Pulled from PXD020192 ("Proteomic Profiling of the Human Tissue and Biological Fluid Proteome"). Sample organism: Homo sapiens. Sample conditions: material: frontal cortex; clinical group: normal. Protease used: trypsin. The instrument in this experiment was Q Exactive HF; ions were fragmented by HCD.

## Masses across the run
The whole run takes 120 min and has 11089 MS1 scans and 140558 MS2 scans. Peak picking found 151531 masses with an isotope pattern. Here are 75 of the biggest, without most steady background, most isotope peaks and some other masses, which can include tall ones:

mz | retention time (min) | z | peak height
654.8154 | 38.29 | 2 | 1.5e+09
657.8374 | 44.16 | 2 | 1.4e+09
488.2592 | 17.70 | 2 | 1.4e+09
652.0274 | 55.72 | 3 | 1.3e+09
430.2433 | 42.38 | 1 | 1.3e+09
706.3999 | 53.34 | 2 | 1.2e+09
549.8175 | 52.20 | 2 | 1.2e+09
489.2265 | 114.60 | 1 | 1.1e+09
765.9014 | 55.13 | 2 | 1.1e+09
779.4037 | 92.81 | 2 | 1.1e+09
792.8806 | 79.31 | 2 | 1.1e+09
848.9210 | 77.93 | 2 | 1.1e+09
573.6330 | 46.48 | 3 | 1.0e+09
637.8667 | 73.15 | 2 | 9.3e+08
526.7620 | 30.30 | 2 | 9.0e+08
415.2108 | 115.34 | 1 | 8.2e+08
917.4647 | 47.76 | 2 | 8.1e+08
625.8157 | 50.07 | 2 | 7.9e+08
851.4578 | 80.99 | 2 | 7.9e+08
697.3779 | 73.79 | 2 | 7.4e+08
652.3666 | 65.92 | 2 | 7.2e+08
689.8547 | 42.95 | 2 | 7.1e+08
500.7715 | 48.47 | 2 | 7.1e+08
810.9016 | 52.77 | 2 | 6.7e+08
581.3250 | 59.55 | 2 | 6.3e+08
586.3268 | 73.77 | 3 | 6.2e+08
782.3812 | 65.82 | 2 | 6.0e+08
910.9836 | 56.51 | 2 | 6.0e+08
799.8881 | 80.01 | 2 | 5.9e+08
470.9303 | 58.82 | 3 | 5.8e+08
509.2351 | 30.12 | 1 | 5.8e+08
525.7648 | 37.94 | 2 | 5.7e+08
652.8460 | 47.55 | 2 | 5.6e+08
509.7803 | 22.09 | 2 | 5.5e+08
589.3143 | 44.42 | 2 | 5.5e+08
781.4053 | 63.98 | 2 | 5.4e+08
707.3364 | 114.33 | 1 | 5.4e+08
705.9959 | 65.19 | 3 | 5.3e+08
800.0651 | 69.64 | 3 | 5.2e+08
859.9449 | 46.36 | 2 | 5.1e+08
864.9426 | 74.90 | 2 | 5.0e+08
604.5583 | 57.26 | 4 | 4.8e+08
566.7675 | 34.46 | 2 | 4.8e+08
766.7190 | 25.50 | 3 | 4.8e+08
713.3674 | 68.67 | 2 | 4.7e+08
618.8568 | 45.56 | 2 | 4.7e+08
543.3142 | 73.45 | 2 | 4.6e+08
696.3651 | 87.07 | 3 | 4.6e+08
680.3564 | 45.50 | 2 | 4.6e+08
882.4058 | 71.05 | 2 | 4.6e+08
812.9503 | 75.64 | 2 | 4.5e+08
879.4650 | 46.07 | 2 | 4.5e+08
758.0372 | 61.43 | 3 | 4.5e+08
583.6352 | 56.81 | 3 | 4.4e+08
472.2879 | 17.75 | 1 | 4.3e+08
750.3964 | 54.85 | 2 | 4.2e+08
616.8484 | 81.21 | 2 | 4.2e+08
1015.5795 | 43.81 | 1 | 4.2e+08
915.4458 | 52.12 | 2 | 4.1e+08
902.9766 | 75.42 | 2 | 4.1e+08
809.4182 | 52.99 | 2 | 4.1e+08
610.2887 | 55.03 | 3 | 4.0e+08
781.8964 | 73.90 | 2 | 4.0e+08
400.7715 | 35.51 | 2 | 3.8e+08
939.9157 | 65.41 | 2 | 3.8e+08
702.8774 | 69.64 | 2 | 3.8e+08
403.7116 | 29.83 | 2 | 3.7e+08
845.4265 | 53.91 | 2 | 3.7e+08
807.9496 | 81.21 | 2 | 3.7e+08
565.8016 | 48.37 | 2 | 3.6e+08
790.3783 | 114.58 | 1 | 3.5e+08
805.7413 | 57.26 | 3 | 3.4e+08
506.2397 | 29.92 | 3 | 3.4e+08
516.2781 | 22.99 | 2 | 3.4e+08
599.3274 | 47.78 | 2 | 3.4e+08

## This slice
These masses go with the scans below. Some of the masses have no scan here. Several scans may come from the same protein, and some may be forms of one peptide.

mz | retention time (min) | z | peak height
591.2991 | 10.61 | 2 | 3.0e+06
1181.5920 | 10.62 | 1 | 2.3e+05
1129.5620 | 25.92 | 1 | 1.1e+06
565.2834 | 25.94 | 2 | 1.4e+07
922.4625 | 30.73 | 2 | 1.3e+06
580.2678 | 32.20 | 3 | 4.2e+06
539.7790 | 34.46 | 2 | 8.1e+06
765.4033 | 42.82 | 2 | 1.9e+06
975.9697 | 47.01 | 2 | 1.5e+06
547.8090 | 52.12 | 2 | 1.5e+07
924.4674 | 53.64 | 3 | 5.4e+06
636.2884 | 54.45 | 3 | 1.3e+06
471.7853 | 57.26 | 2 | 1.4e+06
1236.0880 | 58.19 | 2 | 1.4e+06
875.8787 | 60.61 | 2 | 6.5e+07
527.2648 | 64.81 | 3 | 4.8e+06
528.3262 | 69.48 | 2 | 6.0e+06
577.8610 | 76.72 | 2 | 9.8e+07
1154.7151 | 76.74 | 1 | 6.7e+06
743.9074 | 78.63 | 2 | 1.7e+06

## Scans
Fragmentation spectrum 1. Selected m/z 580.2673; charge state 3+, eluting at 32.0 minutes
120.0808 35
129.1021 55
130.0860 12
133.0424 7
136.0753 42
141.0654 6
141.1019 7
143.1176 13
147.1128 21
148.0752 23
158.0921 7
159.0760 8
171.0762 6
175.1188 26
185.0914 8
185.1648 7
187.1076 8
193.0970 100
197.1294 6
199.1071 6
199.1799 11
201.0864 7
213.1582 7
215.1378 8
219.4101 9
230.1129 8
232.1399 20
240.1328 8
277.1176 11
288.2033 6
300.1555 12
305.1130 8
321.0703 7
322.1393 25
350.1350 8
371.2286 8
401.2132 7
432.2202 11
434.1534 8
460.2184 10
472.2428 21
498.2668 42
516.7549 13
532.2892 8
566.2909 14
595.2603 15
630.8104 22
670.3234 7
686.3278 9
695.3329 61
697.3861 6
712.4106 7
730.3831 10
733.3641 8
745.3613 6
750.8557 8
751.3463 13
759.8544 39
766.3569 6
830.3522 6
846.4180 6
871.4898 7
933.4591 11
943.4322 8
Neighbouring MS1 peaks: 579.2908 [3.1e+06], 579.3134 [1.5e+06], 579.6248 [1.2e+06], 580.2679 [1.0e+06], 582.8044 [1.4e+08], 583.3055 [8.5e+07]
Candidate sequences:
1) [Carbamidomethyl]-YEEEVLSREDAEGR	80%
From: Neurofilament light polypeptide (NEFL, P07196), if the peptide is right
Fragment assignments:
136.0753: Imm-Y
158.0921: y1-NH3+
175.1188: y1+
185.1648: int(VL-CO)
193.0970: a1+
201.0864: int(AE)
213.1582: int(VL)
232.1399: y2+
322.1393: a2+
350.1350: b2+
432.2202: y4+
460.2184: y8++
516.7549: y9++
566.2909: y10++
630.8104: y11++
686.3278: y12-H2O++
695.3329: y12++
750.8557: y13-H2O++
751.3463: y13-NH3++
759.8544: y13++

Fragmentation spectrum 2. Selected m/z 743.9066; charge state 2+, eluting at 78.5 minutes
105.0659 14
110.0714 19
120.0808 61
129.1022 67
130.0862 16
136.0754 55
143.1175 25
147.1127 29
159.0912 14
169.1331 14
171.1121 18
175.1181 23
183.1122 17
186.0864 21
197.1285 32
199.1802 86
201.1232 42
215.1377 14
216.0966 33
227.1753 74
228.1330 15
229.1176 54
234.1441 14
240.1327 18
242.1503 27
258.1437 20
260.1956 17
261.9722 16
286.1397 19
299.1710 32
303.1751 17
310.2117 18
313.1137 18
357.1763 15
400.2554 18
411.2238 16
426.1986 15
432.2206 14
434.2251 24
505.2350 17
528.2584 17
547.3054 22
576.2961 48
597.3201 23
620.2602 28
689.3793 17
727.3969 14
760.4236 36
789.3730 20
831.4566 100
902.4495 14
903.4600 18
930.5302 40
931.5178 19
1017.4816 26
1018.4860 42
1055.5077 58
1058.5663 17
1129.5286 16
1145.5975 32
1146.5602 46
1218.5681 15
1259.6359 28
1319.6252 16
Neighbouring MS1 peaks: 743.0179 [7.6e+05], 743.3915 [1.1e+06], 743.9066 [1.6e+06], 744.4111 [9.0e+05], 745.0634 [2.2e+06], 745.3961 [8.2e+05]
Candidate sequences:
1) LDLSQVAAISNDLK	99%
From: Neurofilament light polypeptide (NEFL, P07196)
Fragment assignments:
129.1022: y1-H2O+
130.0862: y1-NH3+
147.1127: y1+
201.1232: a2+
229.1176: b2+
242.1503: int(VAA)
260.1956: y2+
299.1710: int(QVA)
411.2238: b4-H2O+
576.2961: y5+
689.3793: y6+
727.3969: b7+
760.4236: y7+
831.4566: y8+
930.5302: y9+
1058.5663: y10+
1145.5975: y11+

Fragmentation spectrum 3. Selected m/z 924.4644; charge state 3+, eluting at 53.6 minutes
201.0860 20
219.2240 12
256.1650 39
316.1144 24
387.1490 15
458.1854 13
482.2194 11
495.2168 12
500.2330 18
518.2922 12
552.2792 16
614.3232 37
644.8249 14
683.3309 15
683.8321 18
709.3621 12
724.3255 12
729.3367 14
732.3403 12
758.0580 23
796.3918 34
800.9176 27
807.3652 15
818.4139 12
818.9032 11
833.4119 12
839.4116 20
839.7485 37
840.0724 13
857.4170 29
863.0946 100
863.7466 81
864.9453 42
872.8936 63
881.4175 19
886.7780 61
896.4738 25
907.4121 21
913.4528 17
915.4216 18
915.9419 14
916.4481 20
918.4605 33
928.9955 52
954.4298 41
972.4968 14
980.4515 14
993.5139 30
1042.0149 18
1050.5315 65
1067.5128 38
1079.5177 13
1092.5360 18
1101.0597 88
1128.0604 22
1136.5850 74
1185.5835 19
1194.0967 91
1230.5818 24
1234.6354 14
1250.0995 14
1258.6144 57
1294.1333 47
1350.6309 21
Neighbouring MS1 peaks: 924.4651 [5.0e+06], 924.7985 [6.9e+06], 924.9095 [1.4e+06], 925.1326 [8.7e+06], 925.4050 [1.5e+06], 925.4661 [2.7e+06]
Candidate sequences:
1) LAAEDATNEKQALQGEREGLEETLR	99%
From: Neurofilament light polypeptide (NEFL, P07196)
Fragment assignments:
201.0860: int(AE)
256.1650: b3+
316.1144: int(AED)
387.1490: int(AAED)
482.2194: b5-H2O+
500.2330: b5+
518.2922: y4+
644.8249: y11++
800.9176: y14++
839.4116: y22+++
839.7485: y22+++ isotope
863.0946: y23+++
864.9453: y15++
913.4528: b17++
918.4605: precursor-H2O+++
928.9955: y16++
993.5139: y17++
1042.0149: y18-NH3++
1050.5315: y18++
1092.5360: y19-NH3++
1101.0597: y19++
1128.0604: y20-NH3++
1136.5850: y20++
1185.5835: y21-NH3++
1194.0967: y21++
1250.0995: y22-NH3++
1258.6144: y22++
1294.1333: y23++
Likely interfering peptide: LVTAIGDVVNHDPAVGDR (2+, m/z 924.48): y6+ 614.3232, y9+ 980.4515, y10+ 1079.5177, b12+ 1234.6354, y13+ 1350.6309

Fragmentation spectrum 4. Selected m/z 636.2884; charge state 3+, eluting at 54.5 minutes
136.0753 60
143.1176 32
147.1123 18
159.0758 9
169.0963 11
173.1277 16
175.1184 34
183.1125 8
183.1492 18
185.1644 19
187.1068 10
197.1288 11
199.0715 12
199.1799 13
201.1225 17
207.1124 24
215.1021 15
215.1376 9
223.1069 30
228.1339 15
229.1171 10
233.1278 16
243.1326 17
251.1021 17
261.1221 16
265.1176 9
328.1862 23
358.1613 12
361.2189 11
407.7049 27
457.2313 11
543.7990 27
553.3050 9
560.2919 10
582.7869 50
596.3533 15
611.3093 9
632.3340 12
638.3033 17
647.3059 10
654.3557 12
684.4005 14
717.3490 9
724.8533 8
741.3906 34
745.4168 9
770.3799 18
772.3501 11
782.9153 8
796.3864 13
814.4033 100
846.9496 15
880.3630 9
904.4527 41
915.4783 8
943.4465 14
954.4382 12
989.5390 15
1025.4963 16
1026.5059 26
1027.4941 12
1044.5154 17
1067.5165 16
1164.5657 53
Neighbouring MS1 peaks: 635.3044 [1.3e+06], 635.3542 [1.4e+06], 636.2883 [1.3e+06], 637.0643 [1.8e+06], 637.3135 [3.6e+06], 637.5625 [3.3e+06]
Candidate sequences:
1) [Acetyl]-SSFSYEPYYSTSYKR	99%
From: Neurofilament light polypeptide (NEFL, P07196)
Fragment assignments:
136.0753: Imm-Y
175.1184: y1+
199.0715: b2-H2O+
553.3050: y4+
582.7869: y9++
638.3033: y10-H2O++
647.3059: y10++
654.3557: y5+
741.3906: y6+
772.3501: y12++
904.4527: y7+
1067.5165: y8+
1164.5657: y9+

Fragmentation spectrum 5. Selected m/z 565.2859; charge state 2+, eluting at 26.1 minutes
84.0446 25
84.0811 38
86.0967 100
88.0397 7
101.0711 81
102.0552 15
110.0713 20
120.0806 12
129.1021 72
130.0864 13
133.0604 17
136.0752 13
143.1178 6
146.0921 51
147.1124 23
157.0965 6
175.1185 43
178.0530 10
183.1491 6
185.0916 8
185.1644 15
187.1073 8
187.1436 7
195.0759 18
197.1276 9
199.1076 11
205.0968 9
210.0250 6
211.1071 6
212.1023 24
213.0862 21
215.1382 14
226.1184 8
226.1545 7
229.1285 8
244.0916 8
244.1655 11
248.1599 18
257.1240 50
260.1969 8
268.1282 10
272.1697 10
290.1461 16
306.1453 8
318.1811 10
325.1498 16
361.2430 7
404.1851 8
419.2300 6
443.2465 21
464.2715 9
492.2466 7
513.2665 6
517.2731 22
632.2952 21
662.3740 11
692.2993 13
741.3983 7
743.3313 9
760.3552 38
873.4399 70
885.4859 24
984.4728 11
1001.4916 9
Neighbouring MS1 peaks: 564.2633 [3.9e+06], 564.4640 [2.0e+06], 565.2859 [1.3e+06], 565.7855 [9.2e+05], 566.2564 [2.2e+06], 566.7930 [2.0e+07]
Candidate sequences:
1) [Carbamidomethyl]-AQLQDLNDR	90%
From: Neurofilament light polypeptide (NEFL, P07196)
Fragment assignments:
84.0446: Imm-Q-NH3
86.0967: Imm-L/I
88.0397: Imm-D
101.0711: a1+
175.1185: y1+
229.1285: a2+
244.0916: int(QD)
257.1240: b2+
290.1461: y2+
404.1851: y3+
492.2466: y8-H2O++
517.2731: y4+
632.2952: y5+
743.3313: y6-NH3+
760.3552: y6+
873.4399: y7+
984.4728: y8-NH3+
1001.4916: y8+

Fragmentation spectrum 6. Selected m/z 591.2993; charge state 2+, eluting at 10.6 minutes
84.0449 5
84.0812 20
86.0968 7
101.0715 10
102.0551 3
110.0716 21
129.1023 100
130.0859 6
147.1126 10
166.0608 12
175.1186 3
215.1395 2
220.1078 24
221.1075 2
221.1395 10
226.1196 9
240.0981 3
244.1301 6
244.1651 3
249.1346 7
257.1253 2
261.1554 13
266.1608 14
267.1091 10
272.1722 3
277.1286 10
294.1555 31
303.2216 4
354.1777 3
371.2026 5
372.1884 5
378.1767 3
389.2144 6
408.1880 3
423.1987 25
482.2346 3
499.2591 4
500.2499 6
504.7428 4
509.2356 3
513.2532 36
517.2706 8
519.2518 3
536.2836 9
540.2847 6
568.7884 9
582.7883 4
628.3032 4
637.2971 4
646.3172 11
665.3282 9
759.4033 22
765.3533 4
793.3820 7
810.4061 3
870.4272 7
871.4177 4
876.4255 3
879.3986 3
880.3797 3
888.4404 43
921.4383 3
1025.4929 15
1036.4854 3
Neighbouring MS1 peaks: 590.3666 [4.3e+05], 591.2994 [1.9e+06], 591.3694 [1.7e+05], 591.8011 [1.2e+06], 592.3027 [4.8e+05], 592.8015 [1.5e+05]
Candidate sequences:
1) [Carbamidomethyl]-VHELEQQNK	85%
From: Neurofilament light polypeptide (NEFL, P07196)
Fragment assignments:
84.0449: Imm-E-H2O
84.0812: Imm-K-NH3
86.0968: Imm-L/I
101.0715: Imm-Q
102.0551: Imm-E
110.0716: Imm-H
129.1023: a1+
130.0859: y1-NH3+
147.1126: y1+
244.1301: y2-NH3+
257.1253: int(QQ)
261.1554: y2+
266.1608: a2+
267.1091: int(HE)
294.1555: b2+
371.2026: y3-H2O+
372.1884: y3-NH3+
389.2144: y3+
423.1987: b3+
499.2591: y4-H2O+
500.2499: y4-NH3+
504.7428: y8-NH3++
509.2356: b8-H2O++
513.2532: y8++
517.2706: y4+
536.2836: b4+
582.7883: precursor-NH3++
628.3032: y5-H2O+
646.3172: y5+
665.3282: b5+
759.4033: y6+
793.3820: b6+
870.4272: y7-H2O+
871.4177: y7-NH3+
888.4404: y7+
921.4383: b7+
1025.4929: y8+

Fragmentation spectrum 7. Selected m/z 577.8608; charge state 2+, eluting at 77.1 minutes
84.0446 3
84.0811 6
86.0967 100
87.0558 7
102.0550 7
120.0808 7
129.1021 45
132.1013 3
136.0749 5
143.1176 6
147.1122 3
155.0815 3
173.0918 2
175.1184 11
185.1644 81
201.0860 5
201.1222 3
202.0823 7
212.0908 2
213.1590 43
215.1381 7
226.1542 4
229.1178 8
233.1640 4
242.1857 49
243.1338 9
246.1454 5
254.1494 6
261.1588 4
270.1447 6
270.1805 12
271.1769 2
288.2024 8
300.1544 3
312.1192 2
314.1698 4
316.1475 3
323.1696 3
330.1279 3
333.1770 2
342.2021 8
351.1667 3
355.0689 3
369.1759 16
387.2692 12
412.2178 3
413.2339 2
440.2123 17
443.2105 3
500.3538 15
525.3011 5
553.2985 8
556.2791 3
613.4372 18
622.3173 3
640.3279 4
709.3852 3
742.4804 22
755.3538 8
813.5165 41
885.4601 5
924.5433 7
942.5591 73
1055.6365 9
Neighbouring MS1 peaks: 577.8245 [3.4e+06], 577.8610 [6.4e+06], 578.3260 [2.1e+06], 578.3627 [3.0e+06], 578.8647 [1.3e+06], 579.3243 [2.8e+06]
Candidate sequences:
1) VLEAELLVLR	99%
From: Neurofilament light polypeptide (NEFL, P07196)
Fragment assignments:
84.0446: Imm-E-H2O
86.0967: Imm-L/I
102.0550: Imm-E
173.0918: int(EA-CO)
175.1184: y1+
185.1644: a2+
201.0860: int(EA)
213.1590: b2+
215.1381: int(LE-CO)
243.1338: int(LE)
271.1769: y2-NH3+
288.2024: y2+
312.1192: int(EAE-H2O)
314.1698: int(LEA)
330.1279: int(EAE)
342.2021: b3+
387.2692: y3+
413.2339: b4+
443.2105: int(LEAE)
500.3538: y4+
613.4372: y5+
742.4804: y6+
813.5165: y7+
924.5433: y8-H2O+
942.5591: y8+
1055.6365: y9+

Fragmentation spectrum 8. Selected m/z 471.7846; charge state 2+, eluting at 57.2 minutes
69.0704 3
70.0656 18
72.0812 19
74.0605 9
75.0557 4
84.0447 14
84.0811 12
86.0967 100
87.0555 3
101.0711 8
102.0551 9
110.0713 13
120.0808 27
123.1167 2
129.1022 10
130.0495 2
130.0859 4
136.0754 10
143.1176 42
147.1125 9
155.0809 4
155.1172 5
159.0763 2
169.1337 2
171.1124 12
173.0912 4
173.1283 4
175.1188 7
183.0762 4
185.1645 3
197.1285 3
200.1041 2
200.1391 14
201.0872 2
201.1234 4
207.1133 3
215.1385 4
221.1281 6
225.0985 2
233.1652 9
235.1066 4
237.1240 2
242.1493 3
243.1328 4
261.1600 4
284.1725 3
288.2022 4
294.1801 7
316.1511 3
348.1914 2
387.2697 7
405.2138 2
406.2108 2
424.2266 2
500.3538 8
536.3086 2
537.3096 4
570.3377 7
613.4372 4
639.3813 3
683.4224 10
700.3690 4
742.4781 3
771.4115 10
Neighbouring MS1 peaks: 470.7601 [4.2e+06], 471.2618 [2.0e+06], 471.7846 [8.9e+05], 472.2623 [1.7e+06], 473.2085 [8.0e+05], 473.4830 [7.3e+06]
Compared with scan 7, this peptide measures about 212.15 Da lighter. Shared peaks include that scan's y1+, y2+, y3+, y4+, y5+ and y6+. Shifted by that mass: that scan's b4+ to 201.0872 (b2+ here).
Candidate sequences:
1) EAELLVLR	85%
From: Neurofilament light polypeptide (NEFL, P07196)
Fragment assignments:
72.0812: Imm-V
84.0447: Imm-E-H2O
86.0967: Imm-L/I
102.0551: a1+
173.0912: a2+
175.1188: y1+
183.0762: b2-H2O+
201.0872: b2+
288.2022: y2+
387.2697: y3+
500.3538: y4+
613.4372: y5+
742.4781: y6+

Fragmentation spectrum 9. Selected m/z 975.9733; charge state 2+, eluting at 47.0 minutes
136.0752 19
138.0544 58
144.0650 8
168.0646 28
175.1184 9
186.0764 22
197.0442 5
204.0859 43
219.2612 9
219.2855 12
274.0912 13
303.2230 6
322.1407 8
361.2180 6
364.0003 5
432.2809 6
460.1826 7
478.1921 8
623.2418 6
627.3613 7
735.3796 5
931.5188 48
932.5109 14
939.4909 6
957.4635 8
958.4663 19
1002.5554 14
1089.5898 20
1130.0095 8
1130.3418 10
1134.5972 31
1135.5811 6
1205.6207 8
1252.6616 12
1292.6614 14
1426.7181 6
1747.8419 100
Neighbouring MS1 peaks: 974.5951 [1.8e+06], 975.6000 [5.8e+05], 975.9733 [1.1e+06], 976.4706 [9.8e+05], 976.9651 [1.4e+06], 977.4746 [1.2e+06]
Candidate sequences:
1) SAYSSYSAPVSSSLSVR, carrying O-linked sugar of composition HexNAc1 (+203.079 Da) at an undetermined site	90%
From: Neurofilament light polypeptide (NEFL, P07196)
Fragment assignments:
136.0752: Imm-Y
138.0544: ox HexNAc fragment
144.0650: ox HexNAc fragment
168.0646: ox HexNAc-2H2O
175.1184: y1+
186.0764: ox HexNAc-H2O
204.0859: ox HexNAc
322.1407: b3+
361.2180: y3+
478.1921: b5-H2O+
931.5188: y9+
1002.5554: y10+
1089.5898: y11+
1252.6616: y12+
1426.7181: y14+
1747.8419: Y0+

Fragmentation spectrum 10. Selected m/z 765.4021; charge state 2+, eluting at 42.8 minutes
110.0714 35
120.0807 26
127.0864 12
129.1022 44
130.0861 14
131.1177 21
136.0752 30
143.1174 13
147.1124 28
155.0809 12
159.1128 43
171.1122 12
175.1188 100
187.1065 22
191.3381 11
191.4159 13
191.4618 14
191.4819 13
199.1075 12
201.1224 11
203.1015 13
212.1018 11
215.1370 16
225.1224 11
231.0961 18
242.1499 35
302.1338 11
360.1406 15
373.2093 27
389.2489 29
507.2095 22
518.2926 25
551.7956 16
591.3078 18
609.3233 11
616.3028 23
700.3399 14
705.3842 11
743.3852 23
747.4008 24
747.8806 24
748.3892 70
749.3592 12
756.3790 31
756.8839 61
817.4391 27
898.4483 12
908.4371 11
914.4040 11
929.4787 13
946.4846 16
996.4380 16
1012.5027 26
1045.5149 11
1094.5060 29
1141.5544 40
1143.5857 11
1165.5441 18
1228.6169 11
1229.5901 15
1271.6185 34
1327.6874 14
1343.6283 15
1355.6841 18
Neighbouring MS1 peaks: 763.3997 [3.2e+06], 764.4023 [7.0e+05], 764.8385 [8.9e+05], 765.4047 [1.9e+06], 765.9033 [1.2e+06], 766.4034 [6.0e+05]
Candidate sequences:
1) LQGEREGLEETLR	99%
From: Neurofilament light polypeptide (NEFL, P07196)
Fragment assignments:
175.1188: y1+
225.1224: b2-NH3+
242.1499: b2+
360.1406: int(EET)
389.2489: y3+
518.2926: y4+
551.7956: y9++
700.3399: y12-NH3++
743.3852: y6-NH3+
756.8839: precursor-NH3++
817.4391: y7+
946.4846: y8+
1012.5027: b9+
1141.5544: b10+
1271.6185: y11-NH3+
1327.6874: a12+
1355.6841: b12+

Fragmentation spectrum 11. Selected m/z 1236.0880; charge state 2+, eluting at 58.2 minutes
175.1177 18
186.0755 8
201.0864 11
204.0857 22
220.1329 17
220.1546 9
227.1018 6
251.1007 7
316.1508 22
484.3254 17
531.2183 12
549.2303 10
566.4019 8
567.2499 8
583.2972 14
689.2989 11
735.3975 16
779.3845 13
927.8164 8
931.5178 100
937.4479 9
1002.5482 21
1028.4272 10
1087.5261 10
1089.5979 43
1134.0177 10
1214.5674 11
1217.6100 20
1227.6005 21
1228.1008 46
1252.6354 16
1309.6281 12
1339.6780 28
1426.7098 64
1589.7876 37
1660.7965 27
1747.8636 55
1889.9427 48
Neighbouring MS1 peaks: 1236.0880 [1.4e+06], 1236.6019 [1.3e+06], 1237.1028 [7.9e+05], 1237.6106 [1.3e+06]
Candidate sequences:
1) SGYSTARSAYSSYSAPVSSSLSVR selected as M+1	90%
From: Neurofilament light polypeptide (NEFL, P07196)
Fragment assignments:
175.1177: y1+
251.1007: int(YS)
549.2303: b6-H2O+
567.2499: b6+
735.3975: y7+
931.5178: y9+
1002.5482: y10+
1089.5979: y11+
1252.6354: y12+
1339.6780: y13+
1426.7098: y14+
1589.7876: y15+
1660.7965: y16+
1747.8636: y17+

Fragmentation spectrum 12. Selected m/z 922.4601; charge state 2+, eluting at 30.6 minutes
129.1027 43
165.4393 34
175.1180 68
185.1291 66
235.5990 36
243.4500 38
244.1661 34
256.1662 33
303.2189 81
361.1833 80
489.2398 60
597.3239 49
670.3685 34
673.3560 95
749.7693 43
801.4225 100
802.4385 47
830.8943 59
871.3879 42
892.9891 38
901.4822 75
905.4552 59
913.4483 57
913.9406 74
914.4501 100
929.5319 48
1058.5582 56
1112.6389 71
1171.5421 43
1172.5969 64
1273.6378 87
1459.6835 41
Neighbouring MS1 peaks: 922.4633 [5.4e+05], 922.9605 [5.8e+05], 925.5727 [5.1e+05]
Candidate sequences:
1) LAAEDATNEKQALQGER	99%
From: Neurofilament light polypeptide (NEFL, P07196)
Fragment assignments:
175.1180: y1+
185.1291: b2+
256.1662: b3+
361.1833: y3+
489.2398: y4+
673.3560: y6+
801.4225: y7+
913.4483: precursor-H2O++
913.9406: precursor-NH3++
914.4501: precursor-NH3++ isotope
929.5319: y8+
1058.5582: y9+
1171.5421: b11+
1172.5969: y10+
1273.6378: y11+

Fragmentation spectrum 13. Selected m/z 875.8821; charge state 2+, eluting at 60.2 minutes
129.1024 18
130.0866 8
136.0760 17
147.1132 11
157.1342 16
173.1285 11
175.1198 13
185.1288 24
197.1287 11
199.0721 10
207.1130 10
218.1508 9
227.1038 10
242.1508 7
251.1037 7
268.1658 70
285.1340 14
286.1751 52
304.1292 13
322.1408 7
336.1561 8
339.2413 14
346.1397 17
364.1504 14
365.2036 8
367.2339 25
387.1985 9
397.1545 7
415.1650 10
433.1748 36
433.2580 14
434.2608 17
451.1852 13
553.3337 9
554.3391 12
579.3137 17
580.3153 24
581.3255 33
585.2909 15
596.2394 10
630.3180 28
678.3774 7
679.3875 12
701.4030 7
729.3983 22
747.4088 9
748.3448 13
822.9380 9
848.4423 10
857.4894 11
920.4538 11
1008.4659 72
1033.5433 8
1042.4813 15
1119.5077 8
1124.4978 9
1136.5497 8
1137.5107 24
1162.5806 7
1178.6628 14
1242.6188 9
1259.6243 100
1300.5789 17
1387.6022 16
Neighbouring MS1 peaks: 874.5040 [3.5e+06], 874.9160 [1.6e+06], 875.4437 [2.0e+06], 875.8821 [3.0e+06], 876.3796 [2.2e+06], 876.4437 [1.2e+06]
Against scan 4, the neutral mass is about 156.09 Da lighter. Shifted by that mass: that scan's y6+ to 585.2909 (y5+ here), y7+ to 748.3448 (y6+ here), y9+ to 1008.4659 (y8+ here).
Candidate sequences:
1) [Acetyl]-SSFSYEPYYSTSYK	99%
From: Neurofilament light polypeptide (NEFL, P07196)
Fragment assignments:
129.1024: y1-H2O+
130.0866: y1-NH3+
136.0760: Imm-Y
147.1132: y1+
199.0721: b2-H2O+
304.1292: int(SFS-H2O)
322.1408: int(SFS)
336.1561: a3+
346.1397: b3-H2O+
364.1504: b3+
433.1748: b4-H2O+
451.1852: b4+
585.2909: y5+
596.2394: b5-H2O+
748.3448: y6+
1008.4659: y8+
1119.5077: y9-H2O+
1137.5107: y9+
1300.5789: y10+
1387.6022: y11+

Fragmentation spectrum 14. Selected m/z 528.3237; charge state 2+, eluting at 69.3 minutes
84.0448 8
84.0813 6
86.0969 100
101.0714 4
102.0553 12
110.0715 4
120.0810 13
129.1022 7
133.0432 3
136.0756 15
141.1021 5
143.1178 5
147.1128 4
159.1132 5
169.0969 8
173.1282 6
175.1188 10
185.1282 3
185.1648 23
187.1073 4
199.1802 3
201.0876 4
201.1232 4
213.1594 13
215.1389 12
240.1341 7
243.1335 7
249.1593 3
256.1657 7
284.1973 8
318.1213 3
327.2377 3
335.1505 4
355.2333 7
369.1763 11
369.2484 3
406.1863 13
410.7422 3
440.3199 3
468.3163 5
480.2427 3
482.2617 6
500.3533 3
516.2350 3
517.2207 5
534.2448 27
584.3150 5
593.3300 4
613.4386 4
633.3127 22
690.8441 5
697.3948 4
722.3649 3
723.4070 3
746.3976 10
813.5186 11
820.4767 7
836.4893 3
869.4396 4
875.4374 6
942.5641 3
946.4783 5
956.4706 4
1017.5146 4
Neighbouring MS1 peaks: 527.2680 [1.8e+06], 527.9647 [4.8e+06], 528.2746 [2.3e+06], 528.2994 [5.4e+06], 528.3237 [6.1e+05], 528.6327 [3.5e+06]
Against scan 7, the neutral mass is about 99.07 Da lighter. The peaks in common include that scan's y1+, y4+, y5+, y7+ and y8+. Moved by the same mass: that scan's b3+ to 243.1335 (b2+ here).
Candidate sequences:
1) LEAELLVLR	60%
From: Neurofilament light polypeptide (NEFL, P07196), if the peptide is right
Fragment assignments:
84.0448: Imm-E-H2O
86.0969: Imm-L/I
102.0553: Imm-E
175.1188: y1+
215.1389: a2+
243.1335: b2+
500.3533: y4+
613.4386: y5+
813.5186: y7+
942.5641: y8+

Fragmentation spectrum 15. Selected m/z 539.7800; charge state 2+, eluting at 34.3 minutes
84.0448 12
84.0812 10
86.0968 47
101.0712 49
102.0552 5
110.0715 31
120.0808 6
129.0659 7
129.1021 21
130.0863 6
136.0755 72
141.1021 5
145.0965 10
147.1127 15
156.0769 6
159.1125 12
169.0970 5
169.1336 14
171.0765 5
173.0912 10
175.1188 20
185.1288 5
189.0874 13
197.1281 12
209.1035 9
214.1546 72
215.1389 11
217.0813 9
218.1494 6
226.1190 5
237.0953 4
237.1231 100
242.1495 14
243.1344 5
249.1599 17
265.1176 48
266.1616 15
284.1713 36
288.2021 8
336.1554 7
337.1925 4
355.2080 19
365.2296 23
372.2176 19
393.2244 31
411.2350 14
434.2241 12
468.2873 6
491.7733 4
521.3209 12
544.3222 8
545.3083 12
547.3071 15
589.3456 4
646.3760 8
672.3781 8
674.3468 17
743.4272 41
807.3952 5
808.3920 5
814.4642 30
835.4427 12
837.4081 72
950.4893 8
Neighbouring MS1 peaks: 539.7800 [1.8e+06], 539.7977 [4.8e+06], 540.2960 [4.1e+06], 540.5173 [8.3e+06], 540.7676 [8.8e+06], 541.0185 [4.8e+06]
Candidate sequences:
1) [Carbamidomethyl]-ALYEQEIR	80%
From: Neurofilament light polypeptide (NEFL, P07196), if the peptide is right
Fragment assignments:
84.0448: Imm-E-H2O
86.0968: Imm-L/I
101.0712: a1+
102.0552: Imm-E
129.0659: b1+
136.0755: Imm-Y
175.1188: y1+
214.1546: a2+
242.1495: b2+
288.2021: y2+
545.3083: y4+
674.3468: y5+
837.4081: y6+
950.4893: y7+

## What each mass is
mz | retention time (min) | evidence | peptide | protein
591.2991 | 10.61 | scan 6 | [Carbamidomethyl]-VHELEQQNK | NEFL
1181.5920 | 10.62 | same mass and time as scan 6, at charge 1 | [Carbamidomethyl]-VHELEQQNK | NEFL
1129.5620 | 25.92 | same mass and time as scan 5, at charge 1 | [Carbamidomethyl]-AQLQDLNDR | NEFL
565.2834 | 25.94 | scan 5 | [Carbamidomethyl]-AQLQDLNDR | NEFL
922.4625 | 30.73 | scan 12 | LAAEDATNEKQALQGER | NEFL
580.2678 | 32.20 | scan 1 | [Carbamidomethyl]-YEEEVLSREDAEGR (uncertain) | NEFL, if the peptide is right
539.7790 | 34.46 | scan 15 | [Carbamidomethyl]-ALYEQEIR (uncertain) | NEFL, if the peptide is right
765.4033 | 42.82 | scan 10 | LQGEREGLEETLR | NEFL
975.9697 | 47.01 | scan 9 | SAYSSYSAPVSSSLSVR with O-linked sugar of composition HexNAc1 (+203.079 Da) (unlocalised) | NEFL
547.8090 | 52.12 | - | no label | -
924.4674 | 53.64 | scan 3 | LAAEDATNEKQALQGEREGLEETLR | NEFL
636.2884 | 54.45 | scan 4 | [Acetyl]-SSFSYEPYYSTSYKR | NEFL
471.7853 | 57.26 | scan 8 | EAELLVLR | NEFL
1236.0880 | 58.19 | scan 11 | SGYSTARSAYSSYSAPVSSSLSVR selected as M+1 | NEFL
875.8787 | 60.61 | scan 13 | [Acetyl]-SSFSYEPYYSTSYK | NEFL
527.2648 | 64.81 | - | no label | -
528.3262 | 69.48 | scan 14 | LEAELLVLR (uncertain) | NEFL, if the peptide is right
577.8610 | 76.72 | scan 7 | VLEAELLVLR | NEFL
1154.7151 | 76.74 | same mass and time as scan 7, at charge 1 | VLEAELLVLR | NEFL
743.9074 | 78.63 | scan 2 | LDLSQVAAISNDLK | NEFL

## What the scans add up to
- Scans 2, 3, 4, 5, 6, 7, 8, 9, 10, 11, 12 and 13: 12 peptides of Neurofilament light polypeptide (NEFL, P07196). These scans cover residues 2-16, 31-54, 71-84, 92-100, 108-126 and 148-172 of its 543 residues. Scans 1, 14 and 15 may belong here too.